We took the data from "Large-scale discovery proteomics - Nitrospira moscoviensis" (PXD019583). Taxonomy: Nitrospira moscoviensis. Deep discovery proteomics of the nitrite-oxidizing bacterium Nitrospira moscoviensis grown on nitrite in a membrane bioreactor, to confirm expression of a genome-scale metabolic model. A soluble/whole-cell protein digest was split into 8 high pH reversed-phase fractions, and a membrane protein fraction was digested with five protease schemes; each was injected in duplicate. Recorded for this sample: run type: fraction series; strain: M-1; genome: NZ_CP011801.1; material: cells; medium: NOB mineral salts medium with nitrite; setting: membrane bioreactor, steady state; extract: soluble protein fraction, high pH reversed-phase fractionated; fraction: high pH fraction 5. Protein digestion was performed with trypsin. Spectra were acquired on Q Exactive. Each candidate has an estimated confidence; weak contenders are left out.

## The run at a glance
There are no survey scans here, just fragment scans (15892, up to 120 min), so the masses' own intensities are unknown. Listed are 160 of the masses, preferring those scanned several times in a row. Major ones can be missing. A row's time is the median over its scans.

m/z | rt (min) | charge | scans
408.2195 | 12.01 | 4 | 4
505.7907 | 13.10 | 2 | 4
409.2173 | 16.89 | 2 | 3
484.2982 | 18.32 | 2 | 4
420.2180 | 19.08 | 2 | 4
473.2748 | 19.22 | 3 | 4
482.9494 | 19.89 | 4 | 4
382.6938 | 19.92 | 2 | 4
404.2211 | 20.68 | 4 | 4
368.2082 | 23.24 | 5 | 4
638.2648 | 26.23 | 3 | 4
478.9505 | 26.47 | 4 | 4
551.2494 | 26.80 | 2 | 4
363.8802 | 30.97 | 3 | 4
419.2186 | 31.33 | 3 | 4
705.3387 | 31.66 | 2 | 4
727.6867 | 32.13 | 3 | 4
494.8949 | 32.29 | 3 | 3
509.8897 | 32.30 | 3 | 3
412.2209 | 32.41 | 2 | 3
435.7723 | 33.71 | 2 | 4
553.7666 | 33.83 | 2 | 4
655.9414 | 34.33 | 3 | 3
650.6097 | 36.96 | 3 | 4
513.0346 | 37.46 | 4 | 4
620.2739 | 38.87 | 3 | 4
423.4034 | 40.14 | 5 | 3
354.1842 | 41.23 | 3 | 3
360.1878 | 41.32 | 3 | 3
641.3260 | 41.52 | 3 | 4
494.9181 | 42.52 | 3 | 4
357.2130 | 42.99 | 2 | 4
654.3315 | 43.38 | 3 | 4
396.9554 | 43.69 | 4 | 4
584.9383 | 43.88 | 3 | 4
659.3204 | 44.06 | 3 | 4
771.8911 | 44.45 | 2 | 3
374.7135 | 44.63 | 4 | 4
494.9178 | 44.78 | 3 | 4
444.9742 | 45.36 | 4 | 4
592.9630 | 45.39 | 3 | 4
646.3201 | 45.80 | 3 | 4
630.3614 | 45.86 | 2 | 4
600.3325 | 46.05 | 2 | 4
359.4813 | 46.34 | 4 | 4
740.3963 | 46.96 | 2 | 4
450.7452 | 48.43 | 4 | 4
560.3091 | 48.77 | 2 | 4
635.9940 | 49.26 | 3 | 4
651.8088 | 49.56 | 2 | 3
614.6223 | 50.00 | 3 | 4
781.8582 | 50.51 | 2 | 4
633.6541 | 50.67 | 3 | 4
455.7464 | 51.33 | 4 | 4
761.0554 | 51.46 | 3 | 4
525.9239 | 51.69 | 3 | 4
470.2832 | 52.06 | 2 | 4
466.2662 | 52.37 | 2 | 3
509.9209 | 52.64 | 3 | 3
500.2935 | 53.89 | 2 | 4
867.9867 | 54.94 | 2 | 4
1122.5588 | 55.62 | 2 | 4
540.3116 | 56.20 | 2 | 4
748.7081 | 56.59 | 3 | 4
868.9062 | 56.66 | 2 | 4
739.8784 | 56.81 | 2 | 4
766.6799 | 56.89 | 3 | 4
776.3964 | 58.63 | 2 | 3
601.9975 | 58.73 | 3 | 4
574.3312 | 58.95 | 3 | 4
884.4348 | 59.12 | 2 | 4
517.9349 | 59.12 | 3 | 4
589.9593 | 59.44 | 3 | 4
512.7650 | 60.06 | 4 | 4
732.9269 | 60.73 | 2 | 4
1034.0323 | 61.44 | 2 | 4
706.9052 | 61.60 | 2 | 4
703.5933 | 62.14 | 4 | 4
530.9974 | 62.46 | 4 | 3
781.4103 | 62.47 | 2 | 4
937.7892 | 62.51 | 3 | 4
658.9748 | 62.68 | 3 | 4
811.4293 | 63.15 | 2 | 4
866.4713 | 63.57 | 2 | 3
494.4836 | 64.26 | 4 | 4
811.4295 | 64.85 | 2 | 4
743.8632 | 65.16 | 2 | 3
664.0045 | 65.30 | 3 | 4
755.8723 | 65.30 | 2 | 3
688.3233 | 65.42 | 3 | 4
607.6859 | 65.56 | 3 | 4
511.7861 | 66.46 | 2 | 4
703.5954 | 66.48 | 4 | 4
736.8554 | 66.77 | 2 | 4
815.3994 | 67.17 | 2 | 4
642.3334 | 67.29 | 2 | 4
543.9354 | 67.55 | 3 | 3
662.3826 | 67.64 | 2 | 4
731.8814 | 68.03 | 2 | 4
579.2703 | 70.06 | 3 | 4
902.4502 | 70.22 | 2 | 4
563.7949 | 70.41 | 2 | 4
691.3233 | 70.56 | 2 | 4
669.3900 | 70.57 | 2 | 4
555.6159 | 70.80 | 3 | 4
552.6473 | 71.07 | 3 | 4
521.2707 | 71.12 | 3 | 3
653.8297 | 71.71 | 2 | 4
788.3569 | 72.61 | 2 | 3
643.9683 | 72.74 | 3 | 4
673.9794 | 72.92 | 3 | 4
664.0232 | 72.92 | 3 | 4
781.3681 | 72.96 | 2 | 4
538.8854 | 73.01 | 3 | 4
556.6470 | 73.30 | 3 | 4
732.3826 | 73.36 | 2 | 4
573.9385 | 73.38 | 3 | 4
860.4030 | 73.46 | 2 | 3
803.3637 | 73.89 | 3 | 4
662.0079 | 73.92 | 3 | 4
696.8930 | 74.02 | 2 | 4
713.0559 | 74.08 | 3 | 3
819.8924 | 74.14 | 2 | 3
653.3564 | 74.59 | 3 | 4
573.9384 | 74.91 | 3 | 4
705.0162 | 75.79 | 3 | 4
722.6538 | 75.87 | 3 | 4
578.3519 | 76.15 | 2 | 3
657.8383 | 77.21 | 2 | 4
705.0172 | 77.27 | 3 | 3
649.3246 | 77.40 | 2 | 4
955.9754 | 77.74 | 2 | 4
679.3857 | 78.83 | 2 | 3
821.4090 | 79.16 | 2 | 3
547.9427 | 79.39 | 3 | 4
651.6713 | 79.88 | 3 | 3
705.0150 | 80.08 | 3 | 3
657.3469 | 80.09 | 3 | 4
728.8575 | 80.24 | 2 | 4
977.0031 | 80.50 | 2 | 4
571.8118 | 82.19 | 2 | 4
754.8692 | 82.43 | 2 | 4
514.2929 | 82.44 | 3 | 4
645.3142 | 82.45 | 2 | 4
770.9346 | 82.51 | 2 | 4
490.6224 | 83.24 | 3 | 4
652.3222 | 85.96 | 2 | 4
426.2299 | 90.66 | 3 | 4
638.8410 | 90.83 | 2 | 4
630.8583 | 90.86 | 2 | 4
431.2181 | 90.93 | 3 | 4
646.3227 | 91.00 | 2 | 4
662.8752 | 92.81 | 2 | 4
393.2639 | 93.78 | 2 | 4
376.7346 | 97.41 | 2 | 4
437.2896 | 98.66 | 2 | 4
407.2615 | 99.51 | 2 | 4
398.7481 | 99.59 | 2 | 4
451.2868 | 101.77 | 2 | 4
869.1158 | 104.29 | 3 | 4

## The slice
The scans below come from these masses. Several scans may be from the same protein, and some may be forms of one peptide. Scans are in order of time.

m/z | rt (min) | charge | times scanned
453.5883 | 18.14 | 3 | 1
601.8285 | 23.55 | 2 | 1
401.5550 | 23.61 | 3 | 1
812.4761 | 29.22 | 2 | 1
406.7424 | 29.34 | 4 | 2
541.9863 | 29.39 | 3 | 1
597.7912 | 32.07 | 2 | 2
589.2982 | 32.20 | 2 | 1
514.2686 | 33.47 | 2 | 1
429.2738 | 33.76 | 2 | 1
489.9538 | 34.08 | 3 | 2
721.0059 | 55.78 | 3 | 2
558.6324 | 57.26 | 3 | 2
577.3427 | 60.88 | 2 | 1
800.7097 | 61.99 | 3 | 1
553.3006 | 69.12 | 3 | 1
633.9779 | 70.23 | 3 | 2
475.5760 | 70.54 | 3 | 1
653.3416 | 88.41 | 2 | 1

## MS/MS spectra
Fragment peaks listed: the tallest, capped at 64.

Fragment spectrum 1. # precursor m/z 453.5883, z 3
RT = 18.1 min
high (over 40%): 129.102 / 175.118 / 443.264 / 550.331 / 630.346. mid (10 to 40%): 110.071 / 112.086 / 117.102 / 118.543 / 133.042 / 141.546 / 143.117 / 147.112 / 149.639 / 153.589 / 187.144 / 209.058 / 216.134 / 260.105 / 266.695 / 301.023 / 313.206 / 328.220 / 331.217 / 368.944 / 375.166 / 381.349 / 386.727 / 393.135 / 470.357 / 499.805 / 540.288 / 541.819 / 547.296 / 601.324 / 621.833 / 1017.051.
Fragment assignments: immonium R-NH3 112.086, immonium C(cam) 133.042, y1 175.118, int(SK) 216.134, b2 260.105, y2-H2O 313.206, int(TLL) 328.220, y2 331.217, int(C(cam)TL) 375.166, y6++ 386.727, y7++ 443.264, y8++ 499.805, y4-NH3 540.288, y9-NH3++ 541.819, y9++ 550.331, y10-NH3++ 621.833, y10++ 630.346
Interpretation: VC(cam)TLLSKPERR 99%
From: Hypoxanthine phosphoribosyltransferase (hpt, A0A0K2GBF0)

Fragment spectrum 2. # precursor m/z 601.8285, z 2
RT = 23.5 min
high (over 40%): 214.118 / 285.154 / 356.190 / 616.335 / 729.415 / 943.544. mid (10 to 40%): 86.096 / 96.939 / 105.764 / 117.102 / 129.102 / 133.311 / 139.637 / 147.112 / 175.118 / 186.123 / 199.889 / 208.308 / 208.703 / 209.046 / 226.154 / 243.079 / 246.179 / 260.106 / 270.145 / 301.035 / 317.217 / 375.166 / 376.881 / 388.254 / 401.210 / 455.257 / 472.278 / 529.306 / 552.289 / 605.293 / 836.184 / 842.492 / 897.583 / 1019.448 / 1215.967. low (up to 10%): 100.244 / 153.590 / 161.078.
Against scan 1, the neutral mass is about 156.10 Da lighter. Recurring here: that scan's b2 and y1. Moved by the same mass, divided by the ion's charge: that scan's y9++ to 472.278 (y8++ here), y10++ to 552.289 (y9++ here).
Fragment assignments: immonium L/I 86.096, y1 175.118, b2 260.106, int(C(cam)TL) 375.166, y3 401.210, y8++ 472.278, y4 529.306, y9++ 552.289, y5 616.335, y6 729.415, y7 842.492, y8 943.544
Interpretation: VC(cam)TLLSKPER 99%
From: Hypoxanthine phosphoribosyltransferase (hpt, A0A0K2GBF0)

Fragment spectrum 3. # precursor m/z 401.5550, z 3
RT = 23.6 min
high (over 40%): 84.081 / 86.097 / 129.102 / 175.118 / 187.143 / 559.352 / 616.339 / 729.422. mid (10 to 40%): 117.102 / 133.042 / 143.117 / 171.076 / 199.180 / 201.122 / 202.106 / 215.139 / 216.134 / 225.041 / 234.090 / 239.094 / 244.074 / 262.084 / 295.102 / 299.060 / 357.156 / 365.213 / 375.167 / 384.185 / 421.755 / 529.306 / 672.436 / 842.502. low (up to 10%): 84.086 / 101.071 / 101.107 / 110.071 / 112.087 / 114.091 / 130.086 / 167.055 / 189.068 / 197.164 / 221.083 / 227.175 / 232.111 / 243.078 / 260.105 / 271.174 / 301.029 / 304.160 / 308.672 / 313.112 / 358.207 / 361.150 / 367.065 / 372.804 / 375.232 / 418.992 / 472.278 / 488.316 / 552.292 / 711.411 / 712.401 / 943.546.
The same neutral mass as scan 2, in a different charge state and at about the same time. The peaks in common include scan 2's y1, y4, y5, y6, y7, y8, y8++ and y9++.
Fragment assignments: immonium K-NH3 84.081, immonium L/I 86.097, immonium K 101.107, immonium R-NH3 112.087, immonium C(cam) 133.042, y1 175.118, a2 232.111, b2 260.105, y2 304.160, y5++ 308.672, int(C(cam)TL-H2O) 357.156, b3 361.150, y6++ 365.213, int(C(cam)TL) 375.167, y3-NH3 384.185, y7++ 421.755, y8++ 472.278, y4 529.306, y9++ 552.292, y5 616.339, y6-H2O 711.411, y6-NH3 712.401, y6 729.422, y7 842.502, y8 943.546
Interpretation: VC(cam)TLLSKPER 99%
From: Hypoxanthine phosphoribosyltransferase (hpt, A0A0K2GBF0)

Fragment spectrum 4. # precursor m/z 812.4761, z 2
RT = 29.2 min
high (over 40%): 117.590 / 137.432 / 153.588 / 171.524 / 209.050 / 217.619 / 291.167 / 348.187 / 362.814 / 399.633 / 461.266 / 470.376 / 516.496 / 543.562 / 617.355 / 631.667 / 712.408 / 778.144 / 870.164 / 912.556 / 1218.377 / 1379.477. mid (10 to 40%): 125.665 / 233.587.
Fragment assignments: y3 291.167, y4 348.187, y5 461.266, y7 617.355, b6 712.408, y10 912.556
Interpretation: RLQEGKPVVGVLGGSK 90%
From: N5-carboxyaminoimidazole ribonucleotide mutase (purE, A0A0K2GI72)

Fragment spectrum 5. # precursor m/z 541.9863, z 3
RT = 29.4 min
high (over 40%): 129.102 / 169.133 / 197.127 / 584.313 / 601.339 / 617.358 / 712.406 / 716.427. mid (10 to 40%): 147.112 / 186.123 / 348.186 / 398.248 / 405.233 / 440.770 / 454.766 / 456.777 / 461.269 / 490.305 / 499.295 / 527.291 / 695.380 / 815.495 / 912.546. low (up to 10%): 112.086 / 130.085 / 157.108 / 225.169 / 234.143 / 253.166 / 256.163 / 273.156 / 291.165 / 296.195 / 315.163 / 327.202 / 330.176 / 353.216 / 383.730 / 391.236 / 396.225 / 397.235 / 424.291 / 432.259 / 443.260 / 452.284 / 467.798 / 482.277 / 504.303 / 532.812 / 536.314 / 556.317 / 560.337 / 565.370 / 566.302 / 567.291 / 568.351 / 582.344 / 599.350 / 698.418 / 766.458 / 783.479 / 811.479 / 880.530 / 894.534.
The same neutral mass as scan 4, at another charge and at about the same time. Shared peaks include scan 4's b6, y3, y4, y5, y7 and y10.
Fragment assignments: immonium R-NH3 112.086, y1-H2O 129.102, y1-NH3 130.085, y1 147.112, int(PV-CO) 169.133, int(GK) 186.123, int(PV) 197.127, y2 234.143, b2-NH3 253.166, int(VVG) 256.163, y3-H2O 273.156, y3 291.165, int(PVV) 296.195, int(EGK) 315.163, int(GVLG) 327.202, y4-H2O 330.176, y4 348.186, int(PVVG) 353.216, b7-H2O++ 396.225, b3 398.248, b7++ 405.233, int(KPVV) 424.291, y5-H2O 443.260, int(PVVGV) 452.284, b8++ 454.766, y10++ 456.777, y5 461.269, a4 499.295, b9++ 504.303, b4 527.291, b10++ 532.812, prec-NH3+++ 536.314, a5 556.317, y6 560.337, int(PVVGVL) 565.370, b5-H2O 566.302, b5-NH3 567.291, b11++ 582.344, b5 584.313, y7-H2O 599.350, y7 617.358, b6-NH3 695.380, y8-H2O 698.418, b6 712.406, y8 716.427, y9 815.495, y10-H2O 894.534, y10 912.546
Interpretation: RLQEGKPVVGVLGGSK 99%
From: N5-carboxyaminoimidazole ribonucleotide mutase (purE, A0A0K2GI72)

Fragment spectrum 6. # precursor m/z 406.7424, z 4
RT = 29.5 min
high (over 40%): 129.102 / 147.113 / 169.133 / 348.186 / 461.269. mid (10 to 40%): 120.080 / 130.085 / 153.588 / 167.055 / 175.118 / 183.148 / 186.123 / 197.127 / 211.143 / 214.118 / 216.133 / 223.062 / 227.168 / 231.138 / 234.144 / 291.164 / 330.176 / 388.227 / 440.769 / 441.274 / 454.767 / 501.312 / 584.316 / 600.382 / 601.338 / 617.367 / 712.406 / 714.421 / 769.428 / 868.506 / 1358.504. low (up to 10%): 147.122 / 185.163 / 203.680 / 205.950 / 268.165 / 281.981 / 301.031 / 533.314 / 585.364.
The same neutral mass as scan 4, at another charge and at about the same time. The peaks in common include that scan's b6, y3, y4, y5 and y7.
Fragment assignments: y1-H2O 129.102, y1-NH3 130.085, y1 147.113, y2-H2O 216.133, y5++ 231.138, y2 234.144, y3 291.164, y4-H2O 330.176, y4 348.186, b8++ 454.767, y5 461.269, b5 584.316, y7 617.367, b6 712.406
Interpretation: RLQEGKPVVGVLGGSK 99%
From: N5-carboxyaminoimidazole ribonucleotide mutase (purE, A0A0K2GI72)

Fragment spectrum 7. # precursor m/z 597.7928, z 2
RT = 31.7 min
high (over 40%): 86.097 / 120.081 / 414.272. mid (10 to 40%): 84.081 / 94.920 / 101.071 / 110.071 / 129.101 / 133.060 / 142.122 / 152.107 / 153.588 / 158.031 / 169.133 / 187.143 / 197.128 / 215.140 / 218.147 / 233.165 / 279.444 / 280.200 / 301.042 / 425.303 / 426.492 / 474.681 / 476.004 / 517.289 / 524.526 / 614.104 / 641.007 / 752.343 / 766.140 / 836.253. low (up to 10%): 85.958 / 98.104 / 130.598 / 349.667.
Fragment assignments: immonium K-NH3 84.081, immonium L/I 86.097, immonium Q 101.071, y1-H2O 129.101, a2 187.143, b2-H2O 197.128, b2 215.140, y2 218.147, y6 752.343
Interpretation: LTDLM(ox)QMQAK 55%; or LTDLMQM(ox)QAK 35%
The doubt is over which residue is modified.
From: Uncharacterized protein (NITMOv2_2498, A0A0K2GD89)

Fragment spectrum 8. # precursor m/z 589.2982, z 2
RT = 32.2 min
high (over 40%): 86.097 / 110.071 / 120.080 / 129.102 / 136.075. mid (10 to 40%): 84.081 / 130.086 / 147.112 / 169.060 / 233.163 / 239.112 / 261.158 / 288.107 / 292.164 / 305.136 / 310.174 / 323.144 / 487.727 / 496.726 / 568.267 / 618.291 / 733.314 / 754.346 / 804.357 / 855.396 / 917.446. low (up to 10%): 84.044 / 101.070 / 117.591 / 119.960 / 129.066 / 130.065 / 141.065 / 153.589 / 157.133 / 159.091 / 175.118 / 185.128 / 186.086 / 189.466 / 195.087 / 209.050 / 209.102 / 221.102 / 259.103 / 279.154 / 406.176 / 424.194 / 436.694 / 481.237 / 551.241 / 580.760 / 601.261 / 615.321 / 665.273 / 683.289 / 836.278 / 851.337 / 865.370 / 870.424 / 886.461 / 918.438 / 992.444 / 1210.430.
Fragment assignments: immonium Q-NH3 84.044, immonium L/I 86.097, immonium Q 101.070, immonium F 120.080, y1 175.118, a2 233.163, b2 261.158, y5-NH3 601.261, y5 618.291, y6 733.314, y7 804.357, y8 917.446
Interpretation: LFIADQSNNR 99%
From: Teneurin NHL domain-containing protein (NITMOv2_0861, A0A0K2G8J4)

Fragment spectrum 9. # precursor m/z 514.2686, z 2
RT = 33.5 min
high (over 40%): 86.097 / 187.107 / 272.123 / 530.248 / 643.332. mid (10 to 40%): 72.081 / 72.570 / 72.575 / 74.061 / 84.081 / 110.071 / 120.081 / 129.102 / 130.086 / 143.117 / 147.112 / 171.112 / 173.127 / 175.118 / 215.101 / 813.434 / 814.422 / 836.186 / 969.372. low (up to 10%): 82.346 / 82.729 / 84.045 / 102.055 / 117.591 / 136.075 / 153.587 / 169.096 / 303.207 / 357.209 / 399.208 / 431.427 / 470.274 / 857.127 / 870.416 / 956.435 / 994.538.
Fragment assignments: immonium V 72.081, immonium L/I 86.097, immonium H 110.071, int(GL-CO) 143.117, int(GL) 171.112, y1 175.118, a2 187.107, b2 215.101, b3 272.123, y3 399.208, y4 530.248, y5 643.332, y7 813.434
Interpretation: DVGLIMSHR 99%
From: Putative Cytochrome c-type protein (NITMOv2_3674, A0A0K2GGJ9)

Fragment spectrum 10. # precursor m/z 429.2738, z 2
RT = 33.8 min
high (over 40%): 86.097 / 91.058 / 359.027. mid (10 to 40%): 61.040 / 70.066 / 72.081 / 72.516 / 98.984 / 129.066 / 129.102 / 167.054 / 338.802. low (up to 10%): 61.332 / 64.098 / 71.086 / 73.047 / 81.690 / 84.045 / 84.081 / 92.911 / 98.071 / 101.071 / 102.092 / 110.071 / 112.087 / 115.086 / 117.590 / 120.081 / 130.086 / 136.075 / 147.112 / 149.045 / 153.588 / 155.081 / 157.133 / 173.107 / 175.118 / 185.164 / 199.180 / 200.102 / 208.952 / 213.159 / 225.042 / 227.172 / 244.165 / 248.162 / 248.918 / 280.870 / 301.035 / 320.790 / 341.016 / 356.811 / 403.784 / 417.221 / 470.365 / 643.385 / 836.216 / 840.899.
Fragment assignments: immonium K-NH3 84.081, immonium L/I 86.097, a2 101.071, b2 129.066, y1-H2O 129.102, y1-NH3 130.086, y1 147.112, b3 200.102, y2 248.162
Interpretation: AGAALLLTK 30%
From: histidine kinase (NITMOv2_2750, A0A0K2GDX2), if the peptide is right

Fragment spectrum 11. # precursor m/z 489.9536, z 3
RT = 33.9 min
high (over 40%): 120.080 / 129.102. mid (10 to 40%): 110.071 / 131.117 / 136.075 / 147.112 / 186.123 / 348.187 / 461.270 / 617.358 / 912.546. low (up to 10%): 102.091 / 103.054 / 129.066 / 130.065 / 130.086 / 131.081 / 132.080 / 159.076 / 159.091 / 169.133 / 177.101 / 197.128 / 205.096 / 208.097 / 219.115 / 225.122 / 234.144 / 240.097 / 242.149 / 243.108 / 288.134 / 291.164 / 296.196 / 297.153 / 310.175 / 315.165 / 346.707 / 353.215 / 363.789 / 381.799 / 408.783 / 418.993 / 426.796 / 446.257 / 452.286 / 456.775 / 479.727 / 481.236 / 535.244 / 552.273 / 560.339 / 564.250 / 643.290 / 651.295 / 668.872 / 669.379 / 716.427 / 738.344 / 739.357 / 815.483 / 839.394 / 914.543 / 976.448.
Against scan 5, the neutral mass is about 156.10 Da lighter. Recurring here: that scan's y3, y4, y5, y6, y7, y8, y10 and y10++. Moved by the same mass: scan 5's b3 to 242.149 (b2 here).
Fragment assignments: y1-H2O 129.102, y1-NH3 130.086, y1 147.112, b2-NH3 225.122, y2 234.144, b2 242.149, y3 291.164, int(PVV) 296.196, int(EGK-H2O) 297.153, int(EGK) 315.165, y4 348.187, int(PVVG) 353.215, int(PVVGV) 452.286, y10++ 456.775, y5 461.270, y6 560.339, y7 617.358, y8 716.427, y10 912.546
Interpretation: LQEGKPVVGVLGGSK 99%
From: N5-carboxyaminoimidazole ribonucleotide mutase (purE, A0A0K2GI72)

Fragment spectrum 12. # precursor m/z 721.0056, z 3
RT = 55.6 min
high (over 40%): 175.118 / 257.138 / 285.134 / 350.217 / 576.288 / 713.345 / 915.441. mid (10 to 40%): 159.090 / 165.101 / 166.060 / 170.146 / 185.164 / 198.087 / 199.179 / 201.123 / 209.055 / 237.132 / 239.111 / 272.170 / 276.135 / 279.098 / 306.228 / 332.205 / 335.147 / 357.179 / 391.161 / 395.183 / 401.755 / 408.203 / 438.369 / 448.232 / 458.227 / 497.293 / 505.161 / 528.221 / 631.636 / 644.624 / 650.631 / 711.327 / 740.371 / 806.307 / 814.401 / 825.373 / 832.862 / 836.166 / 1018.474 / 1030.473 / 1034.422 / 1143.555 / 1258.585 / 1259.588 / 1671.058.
Fragment assignments: none made
Interpretation: unidentified

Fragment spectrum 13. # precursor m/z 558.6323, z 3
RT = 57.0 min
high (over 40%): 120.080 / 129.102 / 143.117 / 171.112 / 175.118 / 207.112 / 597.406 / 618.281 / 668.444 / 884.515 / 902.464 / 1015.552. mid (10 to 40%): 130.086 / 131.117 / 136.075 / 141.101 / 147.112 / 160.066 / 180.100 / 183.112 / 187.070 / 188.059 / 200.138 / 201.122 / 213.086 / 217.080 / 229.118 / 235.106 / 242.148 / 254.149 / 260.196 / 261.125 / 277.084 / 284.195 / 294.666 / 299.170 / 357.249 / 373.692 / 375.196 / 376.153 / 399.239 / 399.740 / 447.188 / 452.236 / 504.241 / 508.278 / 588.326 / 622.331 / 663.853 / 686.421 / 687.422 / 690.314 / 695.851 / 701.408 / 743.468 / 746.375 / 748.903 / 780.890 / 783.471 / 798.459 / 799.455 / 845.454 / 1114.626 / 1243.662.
Fragment assignments: a2 143.117, b2 171.112, y1 175.118, b3 284.195, y6++ 373.692, y3 375.196, int(M(ox)EV) 376.153, int(GLM(ox)E) 447.188, y4 504.241, y9++ 508.278, y5 618.281, y11++ 622.331, y12-CH4SO++ 663.853, y12++ 695.851, y6 746.375, y7 845.454, y8 902.464, y9 1015.552, y10 1114.626, y11 1243.662
Interpretation: LGLM(ox)EVLGVKNEAER 99%
From: DUF3209 domain-containing protein (NITMOv2_1591, A0A0K2GAP3)

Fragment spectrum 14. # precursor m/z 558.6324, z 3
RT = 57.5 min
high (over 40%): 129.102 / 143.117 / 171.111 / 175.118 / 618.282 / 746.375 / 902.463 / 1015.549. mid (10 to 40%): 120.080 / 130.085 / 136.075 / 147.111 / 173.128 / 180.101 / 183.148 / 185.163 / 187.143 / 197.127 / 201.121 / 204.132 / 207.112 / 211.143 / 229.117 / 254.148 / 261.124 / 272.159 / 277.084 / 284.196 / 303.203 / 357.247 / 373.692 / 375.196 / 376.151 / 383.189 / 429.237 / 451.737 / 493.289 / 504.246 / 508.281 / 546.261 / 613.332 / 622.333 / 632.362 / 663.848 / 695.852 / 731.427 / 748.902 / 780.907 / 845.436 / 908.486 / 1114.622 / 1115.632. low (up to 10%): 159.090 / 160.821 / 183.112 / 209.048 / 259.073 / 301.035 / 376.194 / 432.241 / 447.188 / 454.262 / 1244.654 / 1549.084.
The same precursor as scan 13 and at about the same time. The peaks in common include that scan's y6++, y7, y8, y9, y9++, y10, y11++ and y12++.
Fragment assignments: a2 143.117, b2 171.111, y1 175.118, int(EV-CO) 201.121, int(EV) 229.117, int(M(ox)E-H2O) 259.073, int(LM(ox)) 261.124, int(M(ox)E) 277.084, b3 284.196, y6++ 373.692, y3 375.196, int(M(ox)EV) 376.151, int(GLM(ox)E) 447.188, y8++ 451.737, y4 504.246, y9++ 508.281, y11-H2O++ 613.332, y5 618.282, y11++ 622.333, y12-CH4SO++ 663.848, y12++ 695.852, y6 746.375, y14-CH4SO++ 748.902, y14++ 780.907, y7 845.436, y8 902.463, y9 1015.549, y10 1114.622, y10 isotope 1115.632
Interpretation: LGLM(ox)EVLGVKNEAER 99%
From: DUF3209 domain-containing protein (NITMOv2_1591, A0A0K2GAP3)

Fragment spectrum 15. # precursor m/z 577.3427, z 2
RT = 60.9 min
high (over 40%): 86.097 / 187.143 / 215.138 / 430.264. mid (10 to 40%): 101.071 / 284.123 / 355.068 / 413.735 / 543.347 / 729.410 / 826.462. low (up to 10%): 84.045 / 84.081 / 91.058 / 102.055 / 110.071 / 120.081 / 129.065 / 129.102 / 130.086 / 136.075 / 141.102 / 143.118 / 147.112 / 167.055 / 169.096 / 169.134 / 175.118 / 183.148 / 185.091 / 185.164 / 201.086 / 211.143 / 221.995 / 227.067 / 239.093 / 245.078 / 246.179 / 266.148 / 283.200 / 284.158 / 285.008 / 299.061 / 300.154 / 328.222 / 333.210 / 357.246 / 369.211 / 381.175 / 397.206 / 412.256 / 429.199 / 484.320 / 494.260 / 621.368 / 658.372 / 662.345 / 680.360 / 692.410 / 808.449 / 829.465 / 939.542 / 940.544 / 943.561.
Fragment assignments: immonium K-NH3 84.081, immonium L/I 86.097, y1-H2O 129.102, y1-NH3 130.086, int(PA-CO) 141.102, y1 147.112, int(PA) 169.096, int(LP-CO) 183.148, int(PS) 185.091, a2 187.143, int(LP) 211.143, b2 215.138, y2 246.179, int(PSV-H2O) 266.148, int(PAD) 284.123, int(PSV) 284.158, int(ADI) 300.154, b3 328.222, y3 333.210, int(LPAD) 397.206, y4-H2O 412.256, y8++ 413.735, y4 430.264, int(PADIP) 494.260, y5 543.347, y6 658.372, y7 729.410, y8-H2O 808.449, y8 826.462, y9 939.542, y9 isotope 940.544
Interpretation: TLLPADIPSVK 99%
From: Putative Universal stress protein (NITMOv2_3935, A0A0K2GH84)

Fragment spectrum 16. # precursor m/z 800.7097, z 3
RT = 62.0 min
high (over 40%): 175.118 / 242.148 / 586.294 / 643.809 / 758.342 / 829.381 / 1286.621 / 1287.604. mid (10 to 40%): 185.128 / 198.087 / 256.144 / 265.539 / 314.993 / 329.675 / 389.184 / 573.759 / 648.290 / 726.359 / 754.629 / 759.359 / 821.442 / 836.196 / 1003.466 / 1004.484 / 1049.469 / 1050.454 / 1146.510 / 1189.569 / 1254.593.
Fragment assignments: y1 175.118, int(LA) 185.128, int(LAG) 242.148, int(PGYA) 389.184, y12++ 573.759, y6 586.294, b6 726.359, y8 758.342, b7-H2O 821.442, y9 829.381, y21-H2O++ 1004.484, y11 1049.469, y12 1146.510, b12 1254.593
Interpretation: SWTIHTLAGTGEPGYAGDGGPAER 90%
From: Teneurin NHL domain-containing protein (NITMOv2_0861, A0A0K2G8J4)

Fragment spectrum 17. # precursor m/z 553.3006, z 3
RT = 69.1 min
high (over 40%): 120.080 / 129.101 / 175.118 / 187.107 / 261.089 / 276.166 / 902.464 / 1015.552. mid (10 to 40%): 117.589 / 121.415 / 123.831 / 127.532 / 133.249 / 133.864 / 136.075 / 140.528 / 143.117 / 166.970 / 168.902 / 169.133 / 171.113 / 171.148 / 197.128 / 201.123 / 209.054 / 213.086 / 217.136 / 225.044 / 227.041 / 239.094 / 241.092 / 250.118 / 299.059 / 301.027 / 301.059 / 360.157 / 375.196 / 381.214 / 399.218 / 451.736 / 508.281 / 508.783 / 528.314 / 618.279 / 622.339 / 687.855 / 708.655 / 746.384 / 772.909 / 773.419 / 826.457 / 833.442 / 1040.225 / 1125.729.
Against scan 13, the neutral mass is about 16.00 Da lighter. The peaks in common include that scan's y1, y3, y5, y6, y8, y9, y9++ and y11++. Moved by the same mass, divided by the ion's charge: scan 13's y12++ to 687.855.
Fragment assignments: a2 143.117, b2 171.113, y1 175.118, int(MEV) 360.157, y3 375.196, y8++ 451.736, y9++ 508.281, y9++ isotope 508.783, y5 618.279, y11++ 622.339, y12++ 687.855, y6 746.384, y14++ 772.909, y8 902.464, y9 1015.552
Interpretation: LGLMEVLGVKNEAER 99%
From: DUF3209 domain-containing protein (NITMOv2_1591, A0A0K2GAP3)

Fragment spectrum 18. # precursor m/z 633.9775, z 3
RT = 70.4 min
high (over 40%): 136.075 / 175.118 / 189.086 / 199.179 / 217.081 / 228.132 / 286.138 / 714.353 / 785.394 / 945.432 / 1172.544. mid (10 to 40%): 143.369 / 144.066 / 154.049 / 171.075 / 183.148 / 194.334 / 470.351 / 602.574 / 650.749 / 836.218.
Fragment assignments: a2 189.086, b2 217.081, int(LGG) 228.132, int(DGI) 286.138, y6 714.353, b8 785.394, y11 1172.544
Interpretation: SEDGILLGGLC(cam)APEHGFK 90%
From: Uncharacterized protein (NITMOv2_2498, A0A0K2GD89)

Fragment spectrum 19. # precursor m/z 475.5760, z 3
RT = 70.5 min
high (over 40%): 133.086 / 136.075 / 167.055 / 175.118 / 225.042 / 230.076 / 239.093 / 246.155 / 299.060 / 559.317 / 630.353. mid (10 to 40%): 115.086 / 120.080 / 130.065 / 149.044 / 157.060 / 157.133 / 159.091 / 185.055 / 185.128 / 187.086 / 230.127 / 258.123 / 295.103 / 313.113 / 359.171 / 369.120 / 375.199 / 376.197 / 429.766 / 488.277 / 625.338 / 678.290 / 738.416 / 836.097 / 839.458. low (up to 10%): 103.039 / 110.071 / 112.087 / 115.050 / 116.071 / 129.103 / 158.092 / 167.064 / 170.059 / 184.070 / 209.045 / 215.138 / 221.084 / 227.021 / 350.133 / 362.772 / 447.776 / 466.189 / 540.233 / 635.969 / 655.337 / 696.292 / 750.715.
Fragment assignments: immonium R-NH3 112.087, immonium F 120.080, immonium Y 136.075, y1-NH3 158.092, y1 175.118, y2 246.155, b2-H2O 258.123, int(YEG) 350.133, y3 375.199, y4 488.277, y5 559.317, y6 630.353, b6-H2O 678.290, b6 696.292, y9-H2O 839.458
Interpretation: QFYEGAVAALEAR 99%
From: DUF3209 domain-containing protein (NITMOv2_1591, A0A0K2GAP3)

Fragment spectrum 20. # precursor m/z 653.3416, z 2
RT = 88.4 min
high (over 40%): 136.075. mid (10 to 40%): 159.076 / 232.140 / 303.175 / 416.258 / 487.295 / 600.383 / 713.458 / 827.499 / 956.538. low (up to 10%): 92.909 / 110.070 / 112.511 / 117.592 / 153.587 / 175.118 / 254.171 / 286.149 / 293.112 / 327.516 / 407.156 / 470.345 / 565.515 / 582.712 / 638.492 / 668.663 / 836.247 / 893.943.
Fragment assignments: immonium Y 136.075, a2 159.076, y1 175.118, y2 232.140, y3-NH3 286.149, int(YE) 293.112, y3 303.175, int(YEN) 407.156, y4 416.258, y5 487.295, y6 600.383, y7 713.458, y8 827.499, y9 956.538
Interpretation: DAYENLLALAGR 99%
From: Uncharacterized protein (NITMOv2_2443, A0A0K2GD21)

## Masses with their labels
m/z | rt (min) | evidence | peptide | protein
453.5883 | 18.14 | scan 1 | VC(cam)TLLSKPERR | hpt
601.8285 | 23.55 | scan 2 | VC(cam)TLLSKPER | hpt
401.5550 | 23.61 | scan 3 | VC(cam)TLLSKPER | hpt
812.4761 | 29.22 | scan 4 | RLQEGKPVVGVLGGSK | purE
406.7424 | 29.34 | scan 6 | RLQEGKPVVGVLGGSK | purE
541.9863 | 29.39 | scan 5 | RLQEGKPVVGVLGGSK | purE
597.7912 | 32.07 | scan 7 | LTDLM(ox)QMQAK (site uncertain) | Uncharacterized protein (A0A0K2GD89)
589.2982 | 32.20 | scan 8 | LFIADQSNNR | Teneurin NHL domain-containing protein (A0A0K2G8J4)
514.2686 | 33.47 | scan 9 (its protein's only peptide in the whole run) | DVGLIMSHR | Putative Cytochrome c-type protein (A0A0K2GGJ9) (rests on one peptide)
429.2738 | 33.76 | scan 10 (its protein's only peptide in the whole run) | AGAALLLTK (only a guess) | histidine kinase (A0A0K2GDX2), if the peptide is right (rests on one peptide)
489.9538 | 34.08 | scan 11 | LQEGKPVVGVLGGSK | purE
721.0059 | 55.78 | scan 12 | no label | -
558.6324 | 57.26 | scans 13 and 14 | LGLM(ox)EVLGVKNEAER | DUF3209 domain-containing protein (A0A0K2GAP3)
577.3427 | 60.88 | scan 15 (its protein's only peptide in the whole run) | TLLPADIPSVK | Putative Universal stress protein (A0A0K2GH84) (rests on one peptide)
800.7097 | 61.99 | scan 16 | SWTIHTLAGTGEPGYAGDGGPAER | Teneurin NHL domain-containing protein (A0A0K2G8J4)
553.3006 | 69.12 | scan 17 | LGLMEVLGVKNEAER | DUF3209 domain-containing protein (A0A0K2GAP3)
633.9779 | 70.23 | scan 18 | SEDGILLGGLC(cam)APEHGFK | Uncharacterized protein (A0A0K2GD89)
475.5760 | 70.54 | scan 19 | QFYEGAVAALEAR | DUF3209 domain-containing protein (A0A0K2GAP3)
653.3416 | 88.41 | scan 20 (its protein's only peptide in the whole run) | DAYENLLALAGR | Uncharacterized protein (A0A0K2GD21) (rests on one peptide)

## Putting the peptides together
- Scans 1, 2 and 3: 2 peptides of Hypoxanthine phosphoribosyltransferase (hpt, A0A0K2GBF0). These scans cover residues 124-134 of its 180 residues.
- Scans 4, 5, 6 and 11: 2 peptides of N5-carboxyaminoimidazole ribonucleotide mutase (purE, A0A0K2GI72). These scans cover residues 18-33 of its 196 residues.
- Scans 7 and 18: 2 peptides of Uncharacterized protein (NITMOv2_2498, A0A0K2GD89). These scans cover residues 75-92 and 209-218 of its 430 residues.
- Scans 8 and 16: 2 peptides of Teneurin NHL domain-containing protein (NITMOv2_0861, A0A0K2G8J4). These scans cover residues 14-37 and 221-230 of its 407 residues.
- Scans 13, 14, 17 and 19: 2 peptides of DUF3209 domain-containing protein (NITMOv2_1591, A0A0K2GAP3). These scans cover residues 11-25 and 56-68 of its 124 residues.